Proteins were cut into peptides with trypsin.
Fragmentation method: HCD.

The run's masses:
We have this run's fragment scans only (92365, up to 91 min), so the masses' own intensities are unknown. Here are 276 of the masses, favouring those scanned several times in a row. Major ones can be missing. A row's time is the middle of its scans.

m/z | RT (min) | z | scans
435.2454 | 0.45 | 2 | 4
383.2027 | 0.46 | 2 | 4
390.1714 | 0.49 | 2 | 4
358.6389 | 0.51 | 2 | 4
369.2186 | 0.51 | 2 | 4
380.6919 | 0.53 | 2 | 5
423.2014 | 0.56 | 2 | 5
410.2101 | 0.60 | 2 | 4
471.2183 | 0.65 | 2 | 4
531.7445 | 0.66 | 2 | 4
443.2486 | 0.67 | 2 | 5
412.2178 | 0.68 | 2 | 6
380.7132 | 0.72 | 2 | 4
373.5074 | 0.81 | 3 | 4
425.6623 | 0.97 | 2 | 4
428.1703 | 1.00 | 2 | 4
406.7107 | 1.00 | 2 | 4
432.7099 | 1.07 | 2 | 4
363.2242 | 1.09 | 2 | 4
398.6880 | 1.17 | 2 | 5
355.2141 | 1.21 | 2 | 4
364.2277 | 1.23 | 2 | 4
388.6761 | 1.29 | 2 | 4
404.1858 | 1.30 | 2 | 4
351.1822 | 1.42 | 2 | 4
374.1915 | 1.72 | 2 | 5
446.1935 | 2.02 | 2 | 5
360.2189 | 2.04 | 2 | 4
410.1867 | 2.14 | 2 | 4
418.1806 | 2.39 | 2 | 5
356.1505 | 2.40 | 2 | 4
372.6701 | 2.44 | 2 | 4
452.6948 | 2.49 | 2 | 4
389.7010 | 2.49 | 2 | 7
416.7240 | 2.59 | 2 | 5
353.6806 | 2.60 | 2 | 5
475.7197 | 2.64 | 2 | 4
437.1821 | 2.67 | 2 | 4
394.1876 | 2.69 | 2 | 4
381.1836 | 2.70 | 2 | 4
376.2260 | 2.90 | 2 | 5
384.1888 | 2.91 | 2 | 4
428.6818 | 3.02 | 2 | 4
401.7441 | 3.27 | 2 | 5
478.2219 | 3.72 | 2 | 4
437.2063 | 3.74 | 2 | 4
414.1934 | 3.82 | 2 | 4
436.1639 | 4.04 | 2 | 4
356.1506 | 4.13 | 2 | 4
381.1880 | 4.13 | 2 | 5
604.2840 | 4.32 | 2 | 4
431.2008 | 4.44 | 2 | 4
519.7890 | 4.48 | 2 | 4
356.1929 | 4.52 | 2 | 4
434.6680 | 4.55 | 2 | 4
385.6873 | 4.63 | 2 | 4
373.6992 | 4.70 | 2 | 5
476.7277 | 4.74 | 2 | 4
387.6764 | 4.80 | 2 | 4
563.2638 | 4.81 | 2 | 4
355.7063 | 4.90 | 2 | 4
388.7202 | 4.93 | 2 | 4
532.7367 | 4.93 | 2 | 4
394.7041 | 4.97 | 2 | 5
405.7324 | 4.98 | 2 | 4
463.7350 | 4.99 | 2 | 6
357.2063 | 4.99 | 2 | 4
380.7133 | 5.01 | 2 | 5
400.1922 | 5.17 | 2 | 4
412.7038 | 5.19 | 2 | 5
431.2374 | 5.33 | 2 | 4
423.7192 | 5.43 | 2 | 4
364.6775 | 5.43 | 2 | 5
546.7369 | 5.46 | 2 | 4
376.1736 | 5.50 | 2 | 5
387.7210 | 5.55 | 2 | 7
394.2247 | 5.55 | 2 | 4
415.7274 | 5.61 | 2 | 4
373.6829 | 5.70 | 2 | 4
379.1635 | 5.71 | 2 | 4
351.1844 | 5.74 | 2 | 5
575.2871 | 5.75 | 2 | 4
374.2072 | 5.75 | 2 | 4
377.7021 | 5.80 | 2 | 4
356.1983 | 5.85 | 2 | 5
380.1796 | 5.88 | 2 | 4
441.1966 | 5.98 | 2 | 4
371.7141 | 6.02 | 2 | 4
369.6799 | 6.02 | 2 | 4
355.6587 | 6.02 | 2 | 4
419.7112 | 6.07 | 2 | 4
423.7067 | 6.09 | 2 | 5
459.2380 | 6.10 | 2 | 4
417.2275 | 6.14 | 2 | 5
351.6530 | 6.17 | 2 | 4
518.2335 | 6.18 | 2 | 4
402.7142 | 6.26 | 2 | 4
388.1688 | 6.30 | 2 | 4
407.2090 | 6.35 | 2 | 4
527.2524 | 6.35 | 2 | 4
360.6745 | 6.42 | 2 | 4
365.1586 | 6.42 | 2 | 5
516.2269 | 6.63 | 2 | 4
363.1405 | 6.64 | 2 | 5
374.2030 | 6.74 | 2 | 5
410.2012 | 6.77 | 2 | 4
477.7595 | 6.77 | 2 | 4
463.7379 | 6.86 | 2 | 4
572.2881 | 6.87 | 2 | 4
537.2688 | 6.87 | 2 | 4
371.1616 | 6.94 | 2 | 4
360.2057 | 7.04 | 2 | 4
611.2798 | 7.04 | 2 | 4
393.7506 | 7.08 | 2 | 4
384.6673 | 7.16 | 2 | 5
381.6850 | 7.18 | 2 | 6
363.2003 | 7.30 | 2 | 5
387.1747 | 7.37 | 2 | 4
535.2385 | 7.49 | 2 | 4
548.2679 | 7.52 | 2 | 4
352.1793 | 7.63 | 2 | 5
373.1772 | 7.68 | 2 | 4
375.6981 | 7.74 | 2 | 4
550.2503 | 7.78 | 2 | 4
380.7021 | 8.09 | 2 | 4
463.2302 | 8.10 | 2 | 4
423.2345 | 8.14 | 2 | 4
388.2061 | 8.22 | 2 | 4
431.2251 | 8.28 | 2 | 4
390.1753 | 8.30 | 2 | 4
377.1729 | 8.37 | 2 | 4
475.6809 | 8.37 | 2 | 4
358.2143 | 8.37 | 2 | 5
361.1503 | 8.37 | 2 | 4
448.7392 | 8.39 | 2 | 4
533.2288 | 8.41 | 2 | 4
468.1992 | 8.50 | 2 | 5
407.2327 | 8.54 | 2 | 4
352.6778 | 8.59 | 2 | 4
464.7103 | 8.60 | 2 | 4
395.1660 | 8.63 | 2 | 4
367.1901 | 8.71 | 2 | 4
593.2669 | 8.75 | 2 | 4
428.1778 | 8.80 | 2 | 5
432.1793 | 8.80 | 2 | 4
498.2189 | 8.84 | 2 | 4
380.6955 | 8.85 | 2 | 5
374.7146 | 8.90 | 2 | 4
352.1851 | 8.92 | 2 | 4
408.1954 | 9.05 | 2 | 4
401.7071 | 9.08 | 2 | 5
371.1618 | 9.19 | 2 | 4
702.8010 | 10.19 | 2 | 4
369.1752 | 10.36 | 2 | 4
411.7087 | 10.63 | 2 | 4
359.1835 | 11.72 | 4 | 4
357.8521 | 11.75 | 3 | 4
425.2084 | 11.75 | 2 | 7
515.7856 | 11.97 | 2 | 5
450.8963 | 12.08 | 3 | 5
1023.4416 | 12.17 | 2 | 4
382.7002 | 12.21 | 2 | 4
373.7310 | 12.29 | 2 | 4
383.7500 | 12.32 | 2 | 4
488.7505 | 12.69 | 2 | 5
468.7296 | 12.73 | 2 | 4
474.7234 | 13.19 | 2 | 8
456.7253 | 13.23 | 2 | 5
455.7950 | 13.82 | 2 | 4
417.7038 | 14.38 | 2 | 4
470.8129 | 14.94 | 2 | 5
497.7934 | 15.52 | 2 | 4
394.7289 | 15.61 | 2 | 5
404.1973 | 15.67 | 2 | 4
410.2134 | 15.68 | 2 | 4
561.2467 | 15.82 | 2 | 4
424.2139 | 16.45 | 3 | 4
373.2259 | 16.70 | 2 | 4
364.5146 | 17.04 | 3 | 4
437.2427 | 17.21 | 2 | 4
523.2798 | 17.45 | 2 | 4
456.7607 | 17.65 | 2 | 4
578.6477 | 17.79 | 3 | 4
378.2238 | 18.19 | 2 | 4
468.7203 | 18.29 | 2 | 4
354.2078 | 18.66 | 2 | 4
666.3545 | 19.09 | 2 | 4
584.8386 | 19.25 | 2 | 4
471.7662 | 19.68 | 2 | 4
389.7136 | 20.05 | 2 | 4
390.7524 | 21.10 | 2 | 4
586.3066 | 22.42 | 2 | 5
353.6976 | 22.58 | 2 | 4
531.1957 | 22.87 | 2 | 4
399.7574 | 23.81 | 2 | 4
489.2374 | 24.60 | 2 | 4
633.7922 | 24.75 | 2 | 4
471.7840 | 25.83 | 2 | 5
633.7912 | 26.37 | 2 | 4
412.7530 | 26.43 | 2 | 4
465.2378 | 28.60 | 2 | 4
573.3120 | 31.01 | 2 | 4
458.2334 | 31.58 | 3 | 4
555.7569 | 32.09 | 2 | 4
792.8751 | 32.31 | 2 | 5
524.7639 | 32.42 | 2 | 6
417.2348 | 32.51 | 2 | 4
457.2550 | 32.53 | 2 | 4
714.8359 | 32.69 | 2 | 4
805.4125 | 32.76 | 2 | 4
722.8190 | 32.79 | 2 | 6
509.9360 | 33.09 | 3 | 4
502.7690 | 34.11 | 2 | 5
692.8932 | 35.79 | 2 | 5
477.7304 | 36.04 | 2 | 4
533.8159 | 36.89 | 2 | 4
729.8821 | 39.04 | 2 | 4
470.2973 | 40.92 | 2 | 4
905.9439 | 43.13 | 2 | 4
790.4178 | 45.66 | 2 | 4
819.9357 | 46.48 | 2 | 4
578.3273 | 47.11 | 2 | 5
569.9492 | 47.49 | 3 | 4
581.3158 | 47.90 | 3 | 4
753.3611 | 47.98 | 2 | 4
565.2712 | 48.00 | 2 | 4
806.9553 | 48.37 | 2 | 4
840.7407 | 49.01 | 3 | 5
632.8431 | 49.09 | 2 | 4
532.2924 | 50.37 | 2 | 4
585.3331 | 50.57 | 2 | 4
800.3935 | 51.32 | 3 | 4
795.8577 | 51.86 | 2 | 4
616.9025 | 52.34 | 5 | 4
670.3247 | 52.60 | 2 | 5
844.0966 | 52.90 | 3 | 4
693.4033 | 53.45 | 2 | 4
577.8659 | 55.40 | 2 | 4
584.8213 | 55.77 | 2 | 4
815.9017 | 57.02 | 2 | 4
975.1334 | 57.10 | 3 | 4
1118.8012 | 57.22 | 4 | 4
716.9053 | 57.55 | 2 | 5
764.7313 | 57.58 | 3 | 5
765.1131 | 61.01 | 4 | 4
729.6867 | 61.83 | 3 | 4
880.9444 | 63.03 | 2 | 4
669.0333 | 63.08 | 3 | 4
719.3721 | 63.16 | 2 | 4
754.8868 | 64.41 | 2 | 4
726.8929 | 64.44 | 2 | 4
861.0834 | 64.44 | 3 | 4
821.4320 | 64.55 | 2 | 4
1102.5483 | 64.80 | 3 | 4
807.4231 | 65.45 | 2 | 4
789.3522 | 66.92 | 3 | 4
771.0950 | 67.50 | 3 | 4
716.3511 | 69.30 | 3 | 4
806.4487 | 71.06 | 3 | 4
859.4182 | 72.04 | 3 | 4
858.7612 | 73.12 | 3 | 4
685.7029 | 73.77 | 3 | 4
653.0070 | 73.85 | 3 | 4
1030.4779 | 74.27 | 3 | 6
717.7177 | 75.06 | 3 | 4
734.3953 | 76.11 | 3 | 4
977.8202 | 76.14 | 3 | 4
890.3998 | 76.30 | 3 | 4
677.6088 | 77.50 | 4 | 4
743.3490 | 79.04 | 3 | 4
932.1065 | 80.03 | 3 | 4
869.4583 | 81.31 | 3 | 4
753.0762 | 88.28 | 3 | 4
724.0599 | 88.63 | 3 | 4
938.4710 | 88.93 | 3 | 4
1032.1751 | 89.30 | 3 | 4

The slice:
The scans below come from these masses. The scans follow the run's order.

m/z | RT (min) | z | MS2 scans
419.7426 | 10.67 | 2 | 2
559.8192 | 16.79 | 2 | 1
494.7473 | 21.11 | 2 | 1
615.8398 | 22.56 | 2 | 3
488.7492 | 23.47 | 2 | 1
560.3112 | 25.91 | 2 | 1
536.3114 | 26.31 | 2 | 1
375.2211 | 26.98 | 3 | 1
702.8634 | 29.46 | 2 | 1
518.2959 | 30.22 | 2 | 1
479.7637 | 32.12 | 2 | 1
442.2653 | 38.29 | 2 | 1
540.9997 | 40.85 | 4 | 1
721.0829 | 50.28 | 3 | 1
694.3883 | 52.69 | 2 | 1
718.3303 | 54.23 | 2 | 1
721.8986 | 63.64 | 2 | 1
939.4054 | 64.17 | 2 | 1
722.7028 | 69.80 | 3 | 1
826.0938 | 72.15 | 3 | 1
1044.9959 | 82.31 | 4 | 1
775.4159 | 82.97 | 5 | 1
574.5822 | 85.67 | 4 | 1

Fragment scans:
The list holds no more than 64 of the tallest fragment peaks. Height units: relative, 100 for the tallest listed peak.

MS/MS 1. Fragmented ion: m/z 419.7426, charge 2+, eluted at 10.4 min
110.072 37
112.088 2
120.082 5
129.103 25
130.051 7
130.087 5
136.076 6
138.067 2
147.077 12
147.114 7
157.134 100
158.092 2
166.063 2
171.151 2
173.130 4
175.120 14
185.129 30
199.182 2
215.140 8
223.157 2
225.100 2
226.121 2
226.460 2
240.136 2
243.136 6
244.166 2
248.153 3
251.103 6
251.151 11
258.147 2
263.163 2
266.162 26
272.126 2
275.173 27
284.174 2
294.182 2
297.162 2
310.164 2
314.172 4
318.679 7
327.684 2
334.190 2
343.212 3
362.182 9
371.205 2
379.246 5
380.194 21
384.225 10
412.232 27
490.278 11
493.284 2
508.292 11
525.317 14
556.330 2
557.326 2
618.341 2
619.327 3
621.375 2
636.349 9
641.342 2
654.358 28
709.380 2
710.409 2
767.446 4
Candidates:
- ALELHKQ, confident
Peaks accounted for:
ion	m/z
a_2	157.134
Imm-H	110.072
b_2	185.129
y_5	654.358
y_3	412.232
y_2	275.173
internal HK	266.162
internal ELH	380.194
y_4	525.317
y_1	147.077
internal LH	251.151
y_4-NH3	508.292
y_6++	384.225
y_5-H2O	636.349
internal ELH-H2O	362.182
internal LE-CO	215.140
y_5-H2O++	318.679
y_1-NH3	130.051
internal LE	243.136
internal LHK	379.246
b_3	314.172
y_6	767.446
y_5++	327.684
y_2-NH3	258.147
internal LH-CO	223.157
y_4++	263.163

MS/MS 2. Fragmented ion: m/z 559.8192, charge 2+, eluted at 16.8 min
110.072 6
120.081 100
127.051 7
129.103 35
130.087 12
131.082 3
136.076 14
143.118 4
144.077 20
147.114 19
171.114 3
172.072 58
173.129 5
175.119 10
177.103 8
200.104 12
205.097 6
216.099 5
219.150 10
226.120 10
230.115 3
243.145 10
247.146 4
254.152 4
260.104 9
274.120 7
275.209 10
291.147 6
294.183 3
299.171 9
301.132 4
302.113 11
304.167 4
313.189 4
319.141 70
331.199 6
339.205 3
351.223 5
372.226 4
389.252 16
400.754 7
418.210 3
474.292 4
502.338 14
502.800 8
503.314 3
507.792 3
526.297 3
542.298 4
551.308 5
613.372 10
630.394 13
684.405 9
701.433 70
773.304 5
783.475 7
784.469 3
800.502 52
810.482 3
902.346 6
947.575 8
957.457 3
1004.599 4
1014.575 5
Candidates:
- NGFVAQLNKK, confident
Peaks accounted for:
ion	m/z
Imm-F	120.081
y_6	701.433
b_3	319.141
b_2	172.072
y_7	800.502
y_1-H2O	129.103
a_2	144.077
y_1	147.114
y_3	389.252
y_4	502.338
y_5	630.394
internal AQ	200.104
y_1-NH3	130.087
b_3-NH3	302.113
internal FV-CO	219.150
internal NK	243.145
y_2	275.209
y_5-NH3	613.372
internal VAQ	299.171
y_6-NH3	684.405
y_8	947.575
y_9++	502.800
internal GF-CO	177.103
y_7-NH3	783.475
y_7++	400.754
internal GF	205.097
a_3	291.147
parent-NH3++	551.308
y_6++	351.223
y_8++	474.292
b_3-H2O	301.132
y_9	1004.599
internal FV	247.146
internal GFV	304.167
y_3-NH3	372.226
internal VA-CO	143.118
internal AQL	313.189
internal VA	171.114
b_4	418.210

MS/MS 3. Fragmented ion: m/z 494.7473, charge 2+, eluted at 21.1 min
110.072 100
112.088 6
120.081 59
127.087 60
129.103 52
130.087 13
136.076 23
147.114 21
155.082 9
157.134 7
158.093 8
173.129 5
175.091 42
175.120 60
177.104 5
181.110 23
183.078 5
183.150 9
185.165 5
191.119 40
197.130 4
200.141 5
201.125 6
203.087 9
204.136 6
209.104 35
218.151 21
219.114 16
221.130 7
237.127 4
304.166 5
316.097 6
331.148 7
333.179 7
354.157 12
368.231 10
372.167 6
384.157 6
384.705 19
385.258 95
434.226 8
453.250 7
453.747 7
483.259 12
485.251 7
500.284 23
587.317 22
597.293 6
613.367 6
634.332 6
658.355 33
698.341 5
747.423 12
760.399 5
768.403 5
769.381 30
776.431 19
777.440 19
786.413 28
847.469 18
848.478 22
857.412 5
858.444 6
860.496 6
Candidates:
- AMQASDPLR, confident
Peaks accounted for:
ion	m/z
y_3	385.258
y_1	175.120
a_2	175.091
y_6	658.355
y_7-NH3	769.381
y_7	786.413
y_4	500.284
y_5	587.317
y_7-H2O++	384.705
y_4-NH3	483.259
y_3-NH3	368.231
b_2	203.087
y_1-NH3	158.093
b_3	331.148
Imm-R-NH3	112.088
y_7-H2O	768.403

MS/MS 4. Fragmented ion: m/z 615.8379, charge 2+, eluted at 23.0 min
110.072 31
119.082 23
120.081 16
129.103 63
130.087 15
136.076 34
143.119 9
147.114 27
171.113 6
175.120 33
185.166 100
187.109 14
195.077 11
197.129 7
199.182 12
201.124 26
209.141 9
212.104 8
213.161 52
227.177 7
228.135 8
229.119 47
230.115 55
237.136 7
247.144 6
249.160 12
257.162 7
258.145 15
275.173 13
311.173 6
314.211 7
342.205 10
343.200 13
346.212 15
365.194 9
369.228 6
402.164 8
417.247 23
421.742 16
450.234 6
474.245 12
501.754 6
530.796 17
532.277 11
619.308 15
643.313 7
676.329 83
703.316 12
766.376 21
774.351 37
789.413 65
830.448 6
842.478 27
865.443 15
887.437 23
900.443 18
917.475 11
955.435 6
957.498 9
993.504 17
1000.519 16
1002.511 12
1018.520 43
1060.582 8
Candidates:
- LVTQLGSDAAQK, confident
Peaks accounted for:
ion	m/z
a_2	185.166
y_7	676.329
y_8	789.413
y_1-H2O	129.103
internal TQ	230.115
b_2	213.161
y_10	1018.520
y_1	147.114
internal VT	201.124
y_4	417.247
y_9-NH3	900.443
y_10-H2O	1000.519
y_2-NH3	258.145
y_6	619.308
y_3	346.212
y_1-NH3	130.087
y_2	275.173
internal TQL	343.200
y_9	917.475
y_5	532.277
internal LG-CO	143.119
internal TQ-H2O	212.104
y_2-H2O	257.162
b_3	314.211
internal LG	171.113
y_9-H2O++	450.234

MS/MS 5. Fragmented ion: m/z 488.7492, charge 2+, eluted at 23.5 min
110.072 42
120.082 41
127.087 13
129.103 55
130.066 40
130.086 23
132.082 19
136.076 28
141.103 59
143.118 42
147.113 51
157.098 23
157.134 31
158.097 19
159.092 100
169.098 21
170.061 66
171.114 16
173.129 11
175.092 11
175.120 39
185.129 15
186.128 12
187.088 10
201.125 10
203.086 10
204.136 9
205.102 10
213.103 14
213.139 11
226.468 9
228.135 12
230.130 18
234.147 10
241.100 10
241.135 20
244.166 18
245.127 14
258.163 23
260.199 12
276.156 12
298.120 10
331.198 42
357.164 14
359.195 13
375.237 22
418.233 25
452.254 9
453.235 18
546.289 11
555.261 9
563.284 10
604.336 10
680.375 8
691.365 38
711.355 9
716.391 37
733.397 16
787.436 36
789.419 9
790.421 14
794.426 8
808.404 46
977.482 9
Candidates:
- APPMQFTGK, confident
Peaks accounted for:
ion	m/z
a_2	141.103
y_1-H2O	129.103
y_1	147.113
y_7	808.404
Imm-F	120.082
y_1-NH3	130.086
b_2	169.098
y_8++	453.235
internal PMQ	357.164
y_5-NH3	563.284
y_6	711.355
y_2	204.136
y_4	452.254

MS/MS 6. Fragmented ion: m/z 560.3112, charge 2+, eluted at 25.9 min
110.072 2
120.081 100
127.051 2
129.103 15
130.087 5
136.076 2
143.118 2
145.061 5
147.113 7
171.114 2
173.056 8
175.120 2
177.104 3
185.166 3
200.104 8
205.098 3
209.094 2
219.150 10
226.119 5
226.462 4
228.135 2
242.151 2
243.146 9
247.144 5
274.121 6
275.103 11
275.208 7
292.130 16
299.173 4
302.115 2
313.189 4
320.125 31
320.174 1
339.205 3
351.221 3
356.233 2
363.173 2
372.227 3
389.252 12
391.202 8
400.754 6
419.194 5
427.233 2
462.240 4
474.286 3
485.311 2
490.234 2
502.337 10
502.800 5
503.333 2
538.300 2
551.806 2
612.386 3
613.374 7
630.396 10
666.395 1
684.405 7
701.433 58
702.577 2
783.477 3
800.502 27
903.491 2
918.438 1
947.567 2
Compared with scan 2, this peptide measures about 0.98 Da heavier. The peaks in common include that scan's y_5, y_6, y_6++, y_7, y_7++, y_8, y_8++ and y_9++. Moved by the same mass: scan 2's b_2 to 173.056, b_3 to 320.125, b_4 to 419.194.
Candidates:
- N[Deamidated]GFVAQLNKK, confident
Peaks accounted for:
ion	m/z
Imm-F	120.081
y_6	701.433
b_3	320.125
y_7	800.502
a_3	292.130
y_1-H2O	129.103
y_3	389.252
y_4	502.337
internal FV-CO	219.150
y_5	630.396
internal NK	243.146
a_4	391.202
internal AQ	200.104
b_2	173.056
y_5-NH3	613.374
y_1	147.113
y_6-NH3	684.405
y_2	275.208
y_7++	400.754
internal FV	247.144
a_2	145.061
y_9++	502.800
y_1-NH3	130.087
b_4	419.194
internal AQL	313.189
internal VAQ	299.173
a_5	462.240
y_7-NH3	783.477
y_3-NH3	372.227
y_8++	474.286
y_6++	351.221
internal GF	205.098
internal GF-CO	177.104
internal LNK	356.233
y_8	947.567
b_5	490.234
internal VA	171.114
y_4-NH3	485.311
internal VA-CO	143.118
parent-NH3++	551.806
internal AQLN	427.233
b_3-H2O	302.115
internal QL	242.151
internal LN	228.135

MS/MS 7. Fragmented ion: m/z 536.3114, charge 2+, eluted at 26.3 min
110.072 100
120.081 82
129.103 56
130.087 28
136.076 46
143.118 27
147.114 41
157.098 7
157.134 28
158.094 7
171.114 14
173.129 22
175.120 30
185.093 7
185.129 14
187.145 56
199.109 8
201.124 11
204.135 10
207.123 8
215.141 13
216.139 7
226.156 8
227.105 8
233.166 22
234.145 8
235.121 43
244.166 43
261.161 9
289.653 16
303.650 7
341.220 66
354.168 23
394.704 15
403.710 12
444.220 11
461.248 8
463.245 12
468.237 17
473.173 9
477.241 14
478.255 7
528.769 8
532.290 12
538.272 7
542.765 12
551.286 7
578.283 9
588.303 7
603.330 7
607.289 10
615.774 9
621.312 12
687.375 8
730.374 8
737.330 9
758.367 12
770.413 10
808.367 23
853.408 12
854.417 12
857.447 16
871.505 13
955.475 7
Candidates:
- TVAIVNPTTR, fairly confident
Peaks accounted for:
ion	m/z
a_3	244.166
y_1	175.120
a_2	173.129
y_8	871.505
b_2	201.124
y_6	687.375
y_1-NH3	158.094
y_5	588.303

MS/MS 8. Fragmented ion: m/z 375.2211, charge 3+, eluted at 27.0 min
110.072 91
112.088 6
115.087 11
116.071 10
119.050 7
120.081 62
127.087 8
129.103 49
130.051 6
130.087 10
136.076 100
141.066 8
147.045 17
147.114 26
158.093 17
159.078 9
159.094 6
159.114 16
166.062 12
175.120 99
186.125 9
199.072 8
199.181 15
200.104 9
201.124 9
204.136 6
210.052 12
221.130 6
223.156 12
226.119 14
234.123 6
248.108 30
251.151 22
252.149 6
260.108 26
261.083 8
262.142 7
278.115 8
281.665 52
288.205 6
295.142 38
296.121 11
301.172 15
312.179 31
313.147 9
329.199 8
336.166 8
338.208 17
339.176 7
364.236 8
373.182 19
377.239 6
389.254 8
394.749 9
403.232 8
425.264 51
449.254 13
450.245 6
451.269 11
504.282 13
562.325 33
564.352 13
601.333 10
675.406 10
Candidates: no peptide assigned

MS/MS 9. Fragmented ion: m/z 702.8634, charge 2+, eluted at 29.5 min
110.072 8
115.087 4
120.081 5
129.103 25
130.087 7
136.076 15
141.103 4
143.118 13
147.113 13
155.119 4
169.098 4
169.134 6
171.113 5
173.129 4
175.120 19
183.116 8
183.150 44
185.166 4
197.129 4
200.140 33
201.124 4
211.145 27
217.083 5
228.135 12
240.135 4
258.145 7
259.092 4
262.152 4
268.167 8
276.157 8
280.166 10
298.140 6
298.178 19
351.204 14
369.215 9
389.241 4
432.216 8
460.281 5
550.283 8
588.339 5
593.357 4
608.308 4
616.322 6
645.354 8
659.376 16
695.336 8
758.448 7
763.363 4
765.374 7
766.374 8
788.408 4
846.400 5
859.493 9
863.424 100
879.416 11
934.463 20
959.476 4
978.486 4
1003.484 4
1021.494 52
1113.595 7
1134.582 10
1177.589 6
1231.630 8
Candidates:
- NLGNM[Oxidation]TVAQAIEK, confident
Peaks accounted for:
ion	m/z
a_2	200.140
y_1-H2O	129.103
y_6	659.376
y_1	147.113
b_2	228.135
y_8	859.493
y_2	276.157
y_7	758.448
y_11-CH4SO	1113.595
y_1-NH3	130.087
y_2-H2O	258.145
y_11	1177.589
y_4	460.281
y_5	588.339
y_3	389.241
Further peaks fit a co-eluting peptide: GIPLSAPASTSSASR (2+, m/z 701.37): b_2 171.113, y_1 175.120, y_2 262.152, b_3 268.167, y_6 608.308, y_7 695.336, y_8 766.374, y_9 863.424, y_10 934.463, y_11 1021.494, y_12 1134.582, y_13 1231.630

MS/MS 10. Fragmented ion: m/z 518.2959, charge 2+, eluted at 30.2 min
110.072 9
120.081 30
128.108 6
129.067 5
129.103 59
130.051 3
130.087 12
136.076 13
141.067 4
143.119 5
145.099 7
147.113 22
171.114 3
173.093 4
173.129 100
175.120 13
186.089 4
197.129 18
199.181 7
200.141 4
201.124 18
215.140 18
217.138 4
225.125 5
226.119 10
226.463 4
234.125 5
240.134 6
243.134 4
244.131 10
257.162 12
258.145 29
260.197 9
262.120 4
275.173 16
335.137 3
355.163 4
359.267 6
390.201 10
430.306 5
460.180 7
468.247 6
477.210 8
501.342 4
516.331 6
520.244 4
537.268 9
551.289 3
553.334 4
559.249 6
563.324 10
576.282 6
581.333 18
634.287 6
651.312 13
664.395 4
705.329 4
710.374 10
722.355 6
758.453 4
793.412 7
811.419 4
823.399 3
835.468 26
Candidates:
- TVGNYAAVLK, confident
Peaks accounted for:
ion	m/z
a_2	173.129
y_1-H2O	129.103
b_3	258.145
y_8	835.468
y_1	147.113
b_2	201.124
Imm-Y	136.076
y_1-NH3	130.087
y_2	260.197
b_3-H2O	240.134
y_3	359.267
y_4	430.306
y_5	501.342
b_4-NH3	355.163
internal GNY	335.137

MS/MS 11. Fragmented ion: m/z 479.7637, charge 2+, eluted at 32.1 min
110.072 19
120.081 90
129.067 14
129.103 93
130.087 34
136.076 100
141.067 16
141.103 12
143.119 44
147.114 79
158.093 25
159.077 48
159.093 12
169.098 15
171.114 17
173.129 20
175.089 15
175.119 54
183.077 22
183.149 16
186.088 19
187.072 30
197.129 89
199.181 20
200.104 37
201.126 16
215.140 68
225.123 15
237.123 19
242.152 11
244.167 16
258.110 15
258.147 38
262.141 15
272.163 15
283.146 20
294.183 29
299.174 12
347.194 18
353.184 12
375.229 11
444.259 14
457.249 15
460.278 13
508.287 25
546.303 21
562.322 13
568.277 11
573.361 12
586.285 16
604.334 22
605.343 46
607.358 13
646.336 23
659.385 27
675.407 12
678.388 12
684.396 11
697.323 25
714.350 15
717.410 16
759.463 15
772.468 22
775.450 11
Candidates:
- DAAQLLAEK, fairly confident
Peaks accounted for:
ion	m/z
y_1-H2O	129.103
y_1	147.114
a_2	159.077
y_2-H2O	258.147
y_1-NH3	130.087
b_2	187.072
y_3	347.194
b_3	258.110
y_4	460.278
y_5	573.361
y_6-NH3	684.396

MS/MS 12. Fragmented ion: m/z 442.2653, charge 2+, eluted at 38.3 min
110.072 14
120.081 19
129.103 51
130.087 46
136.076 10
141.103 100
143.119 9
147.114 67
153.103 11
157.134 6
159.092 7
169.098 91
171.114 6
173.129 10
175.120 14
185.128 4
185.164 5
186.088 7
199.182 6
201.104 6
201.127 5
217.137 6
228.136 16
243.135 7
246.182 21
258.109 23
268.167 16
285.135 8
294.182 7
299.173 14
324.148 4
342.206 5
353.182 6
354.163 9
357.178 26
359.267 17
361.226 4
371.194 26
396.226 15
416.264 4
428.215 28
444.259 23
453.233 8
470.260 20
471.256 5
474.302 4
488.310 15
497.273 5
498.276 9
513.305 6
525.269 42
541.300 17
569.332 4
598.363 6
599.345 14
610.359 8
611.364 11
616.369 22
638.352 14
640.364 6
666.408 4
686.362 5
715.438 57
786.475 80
Candidates:
- PAVQELVK, confident
Peaks accounted for:
ion	m/z
a_2	141.103
b_2	169.098
y_7	786.475
y_1	147.114
y_6	715.438
y_1-H2O	129.103
y_1-NH3	130.087
b_5	525.269
internal AVQE	428.215
internal QEL	371.194
internal VQE	357.178
internal QE	258.109
y_5	616.369
y_2	246.182
internal VQEL	470.260
y_3	359.267
internal VQ	228.136
b_3	268.167
y_4	488.310
b_4	396.226
b_6	638.352
y_5-NH3	599.345
internal AVQ	299.173
internal AV-CO	143.119
a_6	610.359
internal EL	243.135
internal QEL-H2O	353.182
y_5-H2O	598.363
internal AV	171.114
a_5	497.273
internal ELV	342.206

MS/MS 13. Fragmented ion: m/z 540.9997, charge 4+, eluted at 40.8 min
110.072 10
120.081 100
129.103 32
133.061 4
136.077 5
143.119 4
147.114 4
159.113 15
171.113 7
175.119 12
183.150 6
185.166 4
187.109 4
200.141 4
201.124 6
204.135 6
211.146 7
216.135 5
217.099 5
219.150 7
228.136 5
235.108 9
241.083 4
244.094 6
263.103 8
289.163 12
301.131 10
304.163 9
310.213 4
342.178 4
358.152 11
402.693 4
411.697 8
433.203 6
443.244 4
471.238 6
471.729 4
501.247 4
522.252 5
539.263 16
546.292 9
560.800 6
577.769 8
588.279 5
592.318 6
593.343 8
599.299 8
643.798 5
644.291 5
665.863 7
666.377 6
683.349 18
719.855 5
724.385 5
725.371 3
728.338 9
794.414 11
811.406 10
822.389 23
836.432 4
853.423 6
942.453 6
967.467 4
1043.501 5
Candidates:
- YHGLQEFDQTMQHLEER, leaning
Peaks accounted for:
ion	m/z
Imm-F	120.081
y_5	683.349
y_1	175.119
b_3	358.152
b_2	301.131
y_6	811.406
Imm-H	110.072
b_6	728.338
y_2	304.163
internal FD-CO	235.108
y_4	546.292
internal FD	263.103
y_9-NH3++	577.769
b_5	599.299
internal GL	171.113
internal DQ	244.094
b_4	471.238
y_3	433.203
y_7	942.453
y_8	1043.501
Imm-Y	136.077
y_10++	643.798
y_8++	522.252
a_4	443.244
y_5++	342.178
y_7++	471.729
internal GL-CO	143.119

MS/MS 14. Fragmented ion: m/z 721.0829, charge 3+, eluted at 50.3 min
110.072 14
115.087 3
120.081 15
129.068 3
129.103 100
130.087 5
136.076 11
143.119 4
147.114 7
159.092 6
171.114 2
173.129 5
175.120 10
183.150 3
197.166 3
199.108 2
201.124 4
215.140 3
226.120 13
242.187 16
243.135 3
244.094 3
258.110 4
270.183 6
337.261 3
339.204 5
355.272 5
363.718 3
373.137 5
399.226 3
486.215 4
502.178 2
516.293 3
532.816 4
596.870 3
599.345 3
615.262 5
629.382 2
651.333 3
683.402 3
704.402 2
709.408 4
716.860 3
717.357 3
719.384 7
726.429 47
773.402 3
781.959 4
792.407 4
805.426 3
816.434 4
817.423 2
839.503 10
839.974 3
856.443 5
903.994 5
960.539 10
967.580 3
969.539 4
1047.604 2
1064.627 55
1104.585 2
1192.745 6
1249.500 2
Candidates:
- LKLEDGAELKPQIPLLNNR, confident
Peaks accounted for:
ion	m/z
y_9	1064.627
y_6	726.429
b_2	242.187
internal PQ	226.120
y_17++	960.539
y_1	175.120
b_8	856.443
b_3	355.272
internal PQI	339.204
y_16++	903.994
internal EDGA	373.137
y_9++	532.816
y_6-NH3	709.408
internal GAE	258.110
y_14++	781.959
b_9	969.539
internal LE-CO	215.140
internal LE	243.135
y_8	967.580
y_10++	596.870
y_6++	363.718
y_4	516.293
internal DGA	244.094
b_3-H2O	337.261
internal GA	129.068
b_5	599.345
y_9-NH3	1047.604
y_5	629.382

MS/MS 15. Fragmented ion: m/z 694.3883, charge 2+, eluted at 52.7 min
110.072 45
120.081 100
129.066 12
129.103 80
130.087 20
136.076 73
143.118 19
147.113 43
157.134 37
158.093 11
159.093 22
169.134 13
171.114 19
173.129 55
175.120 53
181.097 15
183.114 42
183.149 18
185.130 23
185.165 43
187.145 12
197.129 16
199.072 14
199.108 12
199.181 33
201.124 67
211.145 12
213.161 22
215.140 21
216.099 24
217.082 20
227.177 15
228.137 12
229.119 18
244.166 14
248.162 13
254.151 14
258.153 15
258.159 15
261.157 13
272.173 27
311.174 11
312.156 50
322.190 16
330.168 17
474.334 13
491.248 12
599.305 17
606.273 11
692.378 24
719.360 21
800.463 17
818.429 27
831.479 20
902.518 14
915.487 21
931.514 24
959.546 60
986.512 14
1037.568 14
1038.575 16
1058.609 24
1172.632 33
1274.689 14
Candidates:
- ISEVGADIELITK, confident
Peaks accounted for:
ion	m/z
y_1-H2O	129.103
b_2	201.124
y_9	959.546
a_2	173.129
b_3-H2O	312.156
y_1	147.113
b_2-H2O	183.114
y_10	1058.609
y_1-NH3	130.087
y_7	831.479
b_3	330.168
y_12	1274.689
y_8	902.518
y_2	248.162
y_4	474.334
internal VGA	228.137

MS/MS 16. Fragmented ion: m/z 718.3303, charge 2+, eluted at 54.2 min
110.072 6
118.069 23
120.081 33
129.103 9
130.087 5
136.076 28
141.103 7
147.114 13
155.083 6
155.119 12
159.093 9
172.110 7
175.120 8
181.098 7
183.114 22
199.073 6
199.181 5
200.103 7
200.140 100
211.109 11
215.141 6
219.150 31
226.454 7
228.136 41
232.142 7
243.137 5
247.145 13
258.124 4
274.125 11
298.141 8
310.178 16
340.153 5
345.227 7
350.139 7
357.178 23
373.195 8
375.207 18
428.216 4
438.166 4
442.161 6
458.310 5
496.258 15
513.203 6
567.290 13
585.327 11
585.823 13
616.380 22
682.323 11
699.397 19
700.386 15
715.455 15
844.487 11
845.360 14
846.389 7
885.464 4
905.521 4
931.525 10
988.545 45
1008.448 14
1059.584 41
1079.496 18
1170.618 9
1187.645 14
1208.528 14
Candidates:
- NLEAYYDAWYK, confident
Peaks accounted for:
ion	m/z
a_2	200.140
b_2	228.136
Imm-Y	136.076
b_3	357.178
y_8	1079.496
y_2	310.178
y_3	496.258
y_9	1208.528
y_7	1008.448
y_1	147.114
y_4	567.290
y_5	682.323
b_2-NH3	211.109
Imm-W	159.093
y_1-H2O	129.103
internal YDA	350.139
internal YYD	442.161
internal AYYD	513.203
b_3-NH3	340.153
y_1-NH3	130.087
b_4	428.216
Further peaks fit a co-eluting peptide: FVQAGSEVSALLGR (2+, m/z 717.39): y_1 175.120, y_2 232.142, b_2 247.145, y_3 345.227, b_3 375.207, y_4 458.310, y_6 616.380, y_7 715.455, y_9 931.525, y_10 988.545, y_11 1059.584, y_12 1187.645

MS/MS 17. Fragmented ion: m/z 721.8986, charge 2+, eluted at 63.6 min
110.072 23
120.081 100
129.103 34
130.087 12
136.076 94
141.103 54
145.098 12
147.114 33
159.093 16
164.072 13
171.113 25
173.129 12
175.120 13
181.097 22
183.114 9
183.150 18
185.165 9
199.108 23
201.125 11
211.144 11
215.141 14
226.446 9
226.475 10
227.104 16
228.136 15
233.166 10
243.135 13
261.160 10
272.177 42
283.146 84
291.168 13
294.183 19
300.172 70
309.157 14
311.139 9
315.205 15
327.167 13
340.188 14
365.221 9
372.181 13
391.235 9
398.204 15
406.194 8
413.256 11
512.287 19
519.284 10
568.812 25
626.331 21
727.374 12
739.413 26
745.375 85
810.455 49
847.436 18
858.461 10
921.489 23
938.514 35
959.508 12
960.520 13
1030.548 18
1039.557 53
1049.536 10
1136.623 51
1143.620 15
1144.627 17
Candidates: unassigned

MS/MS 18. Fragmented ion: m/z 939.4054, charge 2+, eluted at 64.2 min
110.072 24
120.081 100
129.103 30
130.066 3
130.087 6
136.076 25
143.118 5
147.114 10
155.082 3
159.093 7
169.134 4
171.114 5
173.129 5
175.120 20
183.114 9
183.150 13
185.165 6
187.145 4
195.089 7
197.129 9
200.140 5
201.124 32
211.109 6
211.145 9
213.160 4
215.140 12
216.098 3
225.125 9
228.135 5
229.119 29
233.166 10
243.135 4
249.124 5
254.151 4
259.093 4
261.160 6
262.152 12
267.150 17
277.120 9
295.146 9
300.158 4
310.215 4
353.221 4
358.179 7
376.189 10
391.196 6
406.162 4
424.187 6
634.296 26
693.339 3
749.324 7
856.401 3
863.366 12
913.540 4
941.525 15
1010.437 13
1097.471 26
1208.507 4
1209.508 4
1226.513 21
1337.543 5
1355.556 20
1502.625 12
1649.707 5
Candidates:
- EVFFEESFNDGWESR, confident
Peaks accounted for:
ion	m/z
Imm-F	120.081
a_2	201.124
b_2	229.119
y_5	634.296
y_9	1097.471
y_10	1226.513
y_1	175.120
y_11	1355.556
internal FF-CO	267.150
y_8	1010.437
y_12	1502.625
y_7	863.366
y_2	262.152
b_3	376.189
internal FE	277.120
internal FF	295.146
b_3-H2O	358.179
Imm-W	159.093
y_6	749.324
y_3	391.196
b_2-H2O	211.109
internal FFE	424.187
internal FE-CO	249.124
y_13	1649.707
y_11-H2O	1337.543
y_10-H2O iso1	1209.508
internal FEE	406.162
y_10-H2O	1208.507
internal EE	259.093

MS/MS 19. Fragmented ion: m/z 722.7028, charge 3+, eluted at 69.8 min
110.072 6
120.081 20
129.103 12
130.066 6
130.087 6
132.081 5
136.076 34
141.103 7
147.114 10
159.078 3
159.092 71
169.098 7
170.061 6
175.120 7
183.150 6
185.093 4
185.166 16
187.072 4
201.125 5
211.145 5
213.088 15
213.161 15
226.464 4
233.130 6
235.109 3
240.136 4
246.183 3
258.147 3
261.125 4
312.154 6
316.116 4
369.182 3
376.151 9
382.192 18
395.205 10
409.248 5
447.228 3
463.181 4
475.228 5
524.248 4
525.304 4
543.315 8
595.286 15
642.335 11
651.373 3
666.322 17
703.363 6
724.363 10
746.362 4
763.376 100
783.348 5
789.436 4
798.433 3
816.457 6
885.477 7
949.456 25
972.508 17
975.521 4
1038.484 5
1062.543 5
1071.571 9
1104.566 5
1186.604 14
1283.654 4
Candidates:
- VLATSAVFGEEIWPAAEYGR, leaning
- VIATSAVFGEEIWPAAEYGR, doubtful
Fragments explained for the leading candidate:
ion	m/z
y_7	763.376
Imm-W	159.092
Imm-Y	136.076
y_8	949.456
Imm-F	120.081
y_7++	382.192
y_6	666.322
a_2	185.166
b_2	213.161
y_5	595.286
y_3	395.205
b_6	543.315
y_1	175.120
internal PA-CO	141.103
internal PA	169.098
b_11	1104.566
y_9	1062.543
y_8++	475.228
b_10	975.521
internal FGEE	463.181
internal PAA	240.136
y_4	524.248
b_6-H2O	525.304
internal GE	187.072
internal GEE	316.116
internal SAV	258.147
internal SA	159.078

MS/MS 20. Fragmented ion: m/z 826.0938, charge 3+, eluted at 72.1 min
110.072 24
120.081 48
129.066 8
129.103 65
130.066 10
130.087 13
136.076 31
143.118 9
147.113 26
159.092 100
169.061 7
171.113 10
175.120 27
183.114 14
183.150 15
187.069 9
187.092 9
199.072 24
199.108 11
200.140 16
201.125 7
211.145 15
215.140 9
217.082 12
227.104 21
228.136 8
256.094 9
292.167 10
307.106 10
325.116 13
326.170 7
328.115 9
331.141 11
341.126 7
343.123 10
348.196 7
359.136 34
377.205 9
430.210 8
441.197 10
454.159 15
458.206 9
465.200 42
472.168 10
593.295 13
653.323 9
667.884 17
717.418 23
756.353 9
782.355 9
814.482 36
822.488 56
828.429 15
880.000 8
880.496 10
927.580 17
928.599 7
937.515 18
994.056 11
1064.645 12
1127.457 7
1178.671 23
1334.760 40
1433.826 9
Candidates:
- EGSSELDDPLVGVNHLAENLLVR, confident
Peaks accounted for:
ion	m/z
y_15++	822.488
y_12	1334.760
y_7	814.482
y_1	175.120
Imm-H	110.072
y_10	1178.671
y_13++	717.418
y_17++	937.515
y_12++	667.884
y_18++	994.056
b_5-H2O	472.168
y_16++ iso1	880.496
b_4-H2O	343.123
internal LDDP	441.197
b_3-H2O	256.094
internal DDP	328.115
y_13	1433.826
y_16++	880.000
internal DPL	326.170
b_2-H2O	169.061

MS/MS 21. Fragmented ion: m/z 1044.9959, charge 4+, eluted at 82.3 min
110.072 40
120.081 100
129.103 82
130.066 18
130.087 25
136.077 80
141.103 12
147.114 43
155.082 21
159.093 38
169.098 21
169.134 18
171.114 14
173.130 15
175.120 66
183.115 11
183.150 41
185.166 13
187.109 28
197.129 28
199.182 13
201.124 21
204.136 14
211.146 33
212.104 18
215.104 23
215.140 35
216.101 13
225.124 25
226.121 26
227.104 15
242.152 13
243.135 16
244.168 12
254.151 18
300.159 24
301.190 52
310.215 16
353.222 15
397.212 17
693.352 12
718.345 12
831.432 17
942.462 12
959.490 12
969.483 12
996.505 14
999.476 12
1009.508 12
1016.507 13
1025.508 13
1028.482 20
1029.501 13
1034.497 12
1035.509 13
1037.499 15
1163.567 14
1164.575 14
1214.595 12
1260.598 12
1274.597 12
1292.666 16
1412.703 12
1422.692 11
Candidates: no peptide assigned

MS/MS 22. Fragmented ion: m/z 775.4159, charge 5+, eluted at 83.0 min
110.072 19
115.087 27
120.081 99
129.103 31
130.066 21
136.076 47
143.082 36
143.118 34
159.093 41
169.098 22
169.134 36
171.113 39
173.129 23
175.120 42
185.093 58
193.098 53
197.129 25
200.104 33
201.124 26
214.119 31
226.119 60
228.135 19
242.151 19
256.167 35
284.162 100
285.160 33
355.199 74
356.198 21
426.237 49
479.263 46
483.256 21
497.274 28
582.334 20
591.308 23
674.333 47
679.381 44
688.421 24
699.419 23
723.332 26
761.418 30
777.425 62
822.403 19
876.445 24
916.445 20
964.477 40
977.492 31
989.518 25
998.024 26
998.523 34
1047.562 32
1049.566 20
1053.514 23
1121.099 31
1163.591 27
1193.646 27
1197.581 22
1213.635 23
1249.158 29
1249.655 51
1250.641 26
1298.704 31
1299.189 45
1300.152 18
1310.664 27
Candidates:
- [Acetyl]-AAVAAAAQPVSAQVVANAFVQQYYHILHHSPGLVFR, fairly confident
Peaks accounted for:
ion	m/z
b_3	284.162
Imm-F	120.081
b_4	355.199
b_2	185.093
y_21++ iso1	1249.655
b_5	426.237
Imm-Y	136.076
b_6-H2O	479.263
y_1	175.120
a_3	256.167
y_16++ iso1	998.523
internal VAN	285.160
y_17++	1047.562
internal AAA	214.119
y_18++	1121.099
y_21++	1249.158
b_6	497.274
y_16++	998.024
y_16-NH3++	989.518
y_6	688.421
y_20++	1213.635
internal PVSAQ	483.256
internal VQQ	356.198
y_9	1049.566
Imm-H	110.072
internal AVA	242.151

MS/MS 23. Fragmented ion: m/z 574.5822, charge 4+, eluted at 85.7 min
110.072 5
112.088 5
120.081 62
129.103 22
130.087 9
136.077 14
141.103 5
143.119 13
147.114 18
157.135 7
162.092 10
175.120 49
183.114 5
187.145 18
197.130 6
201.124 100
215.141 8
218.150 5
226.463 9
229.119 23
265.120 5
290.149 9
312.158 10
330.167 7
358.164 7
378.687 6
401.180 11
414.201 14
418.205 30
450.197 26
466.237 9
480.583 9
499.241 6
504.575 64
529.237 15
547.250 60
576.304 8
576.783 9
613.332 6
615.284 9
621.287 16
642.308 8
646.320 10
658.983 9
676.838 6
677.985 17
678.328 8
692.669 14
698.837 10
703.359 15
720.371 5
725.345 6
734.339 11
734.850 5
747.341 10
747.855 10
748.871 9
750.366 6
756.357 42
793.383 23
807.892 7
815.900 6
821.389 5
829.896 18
Candidates: no peptide assigned

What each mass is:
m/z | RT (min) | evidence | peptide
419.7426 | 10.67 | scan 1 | ALELHKQ
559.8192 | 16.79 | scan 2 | NGFVAQLNKK
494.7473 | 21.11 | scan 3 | AMQASDPLR
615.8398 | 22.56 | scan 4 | LVTQLGSDAAQK
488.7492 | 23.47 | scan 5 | APPMQFTGK
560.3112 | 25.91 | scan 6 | N[Deamidated]GFVAQLNKK
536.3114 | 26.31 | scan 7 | TVAIVNPTTR
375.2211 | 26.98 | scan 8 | unknown
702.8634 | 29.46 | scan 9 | NLGNM[Oxidation]TVAQAIEK
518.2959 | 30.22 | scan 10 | TVGNYAAVLK
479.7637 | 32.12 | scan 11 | DAAQLLAEK
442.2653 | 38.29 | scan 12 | PAVQELVK
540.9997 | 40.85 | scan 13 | YHGLQEFDQTMQHLEER (uncertain)
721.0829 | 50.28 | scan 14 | LKLEDGAELKPQIPLLNNR
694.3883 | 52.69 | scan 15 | ISEVGADIELITK
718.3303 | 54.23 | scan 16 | NLEAYYDAWYK
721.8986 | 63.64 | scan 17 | unknown
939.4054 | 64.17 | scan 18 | EVFFEESFNDGWESR
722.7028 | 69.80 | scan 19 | VLATSAVFGEEIWPAAEYGR (I or L uncertain)
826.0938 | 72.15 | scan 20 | EGSSELDDPLVGVNHLAENLLVR
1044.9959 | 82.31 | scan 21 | unknown
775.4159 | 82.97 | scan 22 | [Acetyl]-AAVAAAAQPVSAQVVANAFVQQYYHILHHSPGLVFR
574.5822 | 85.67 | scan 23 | unknown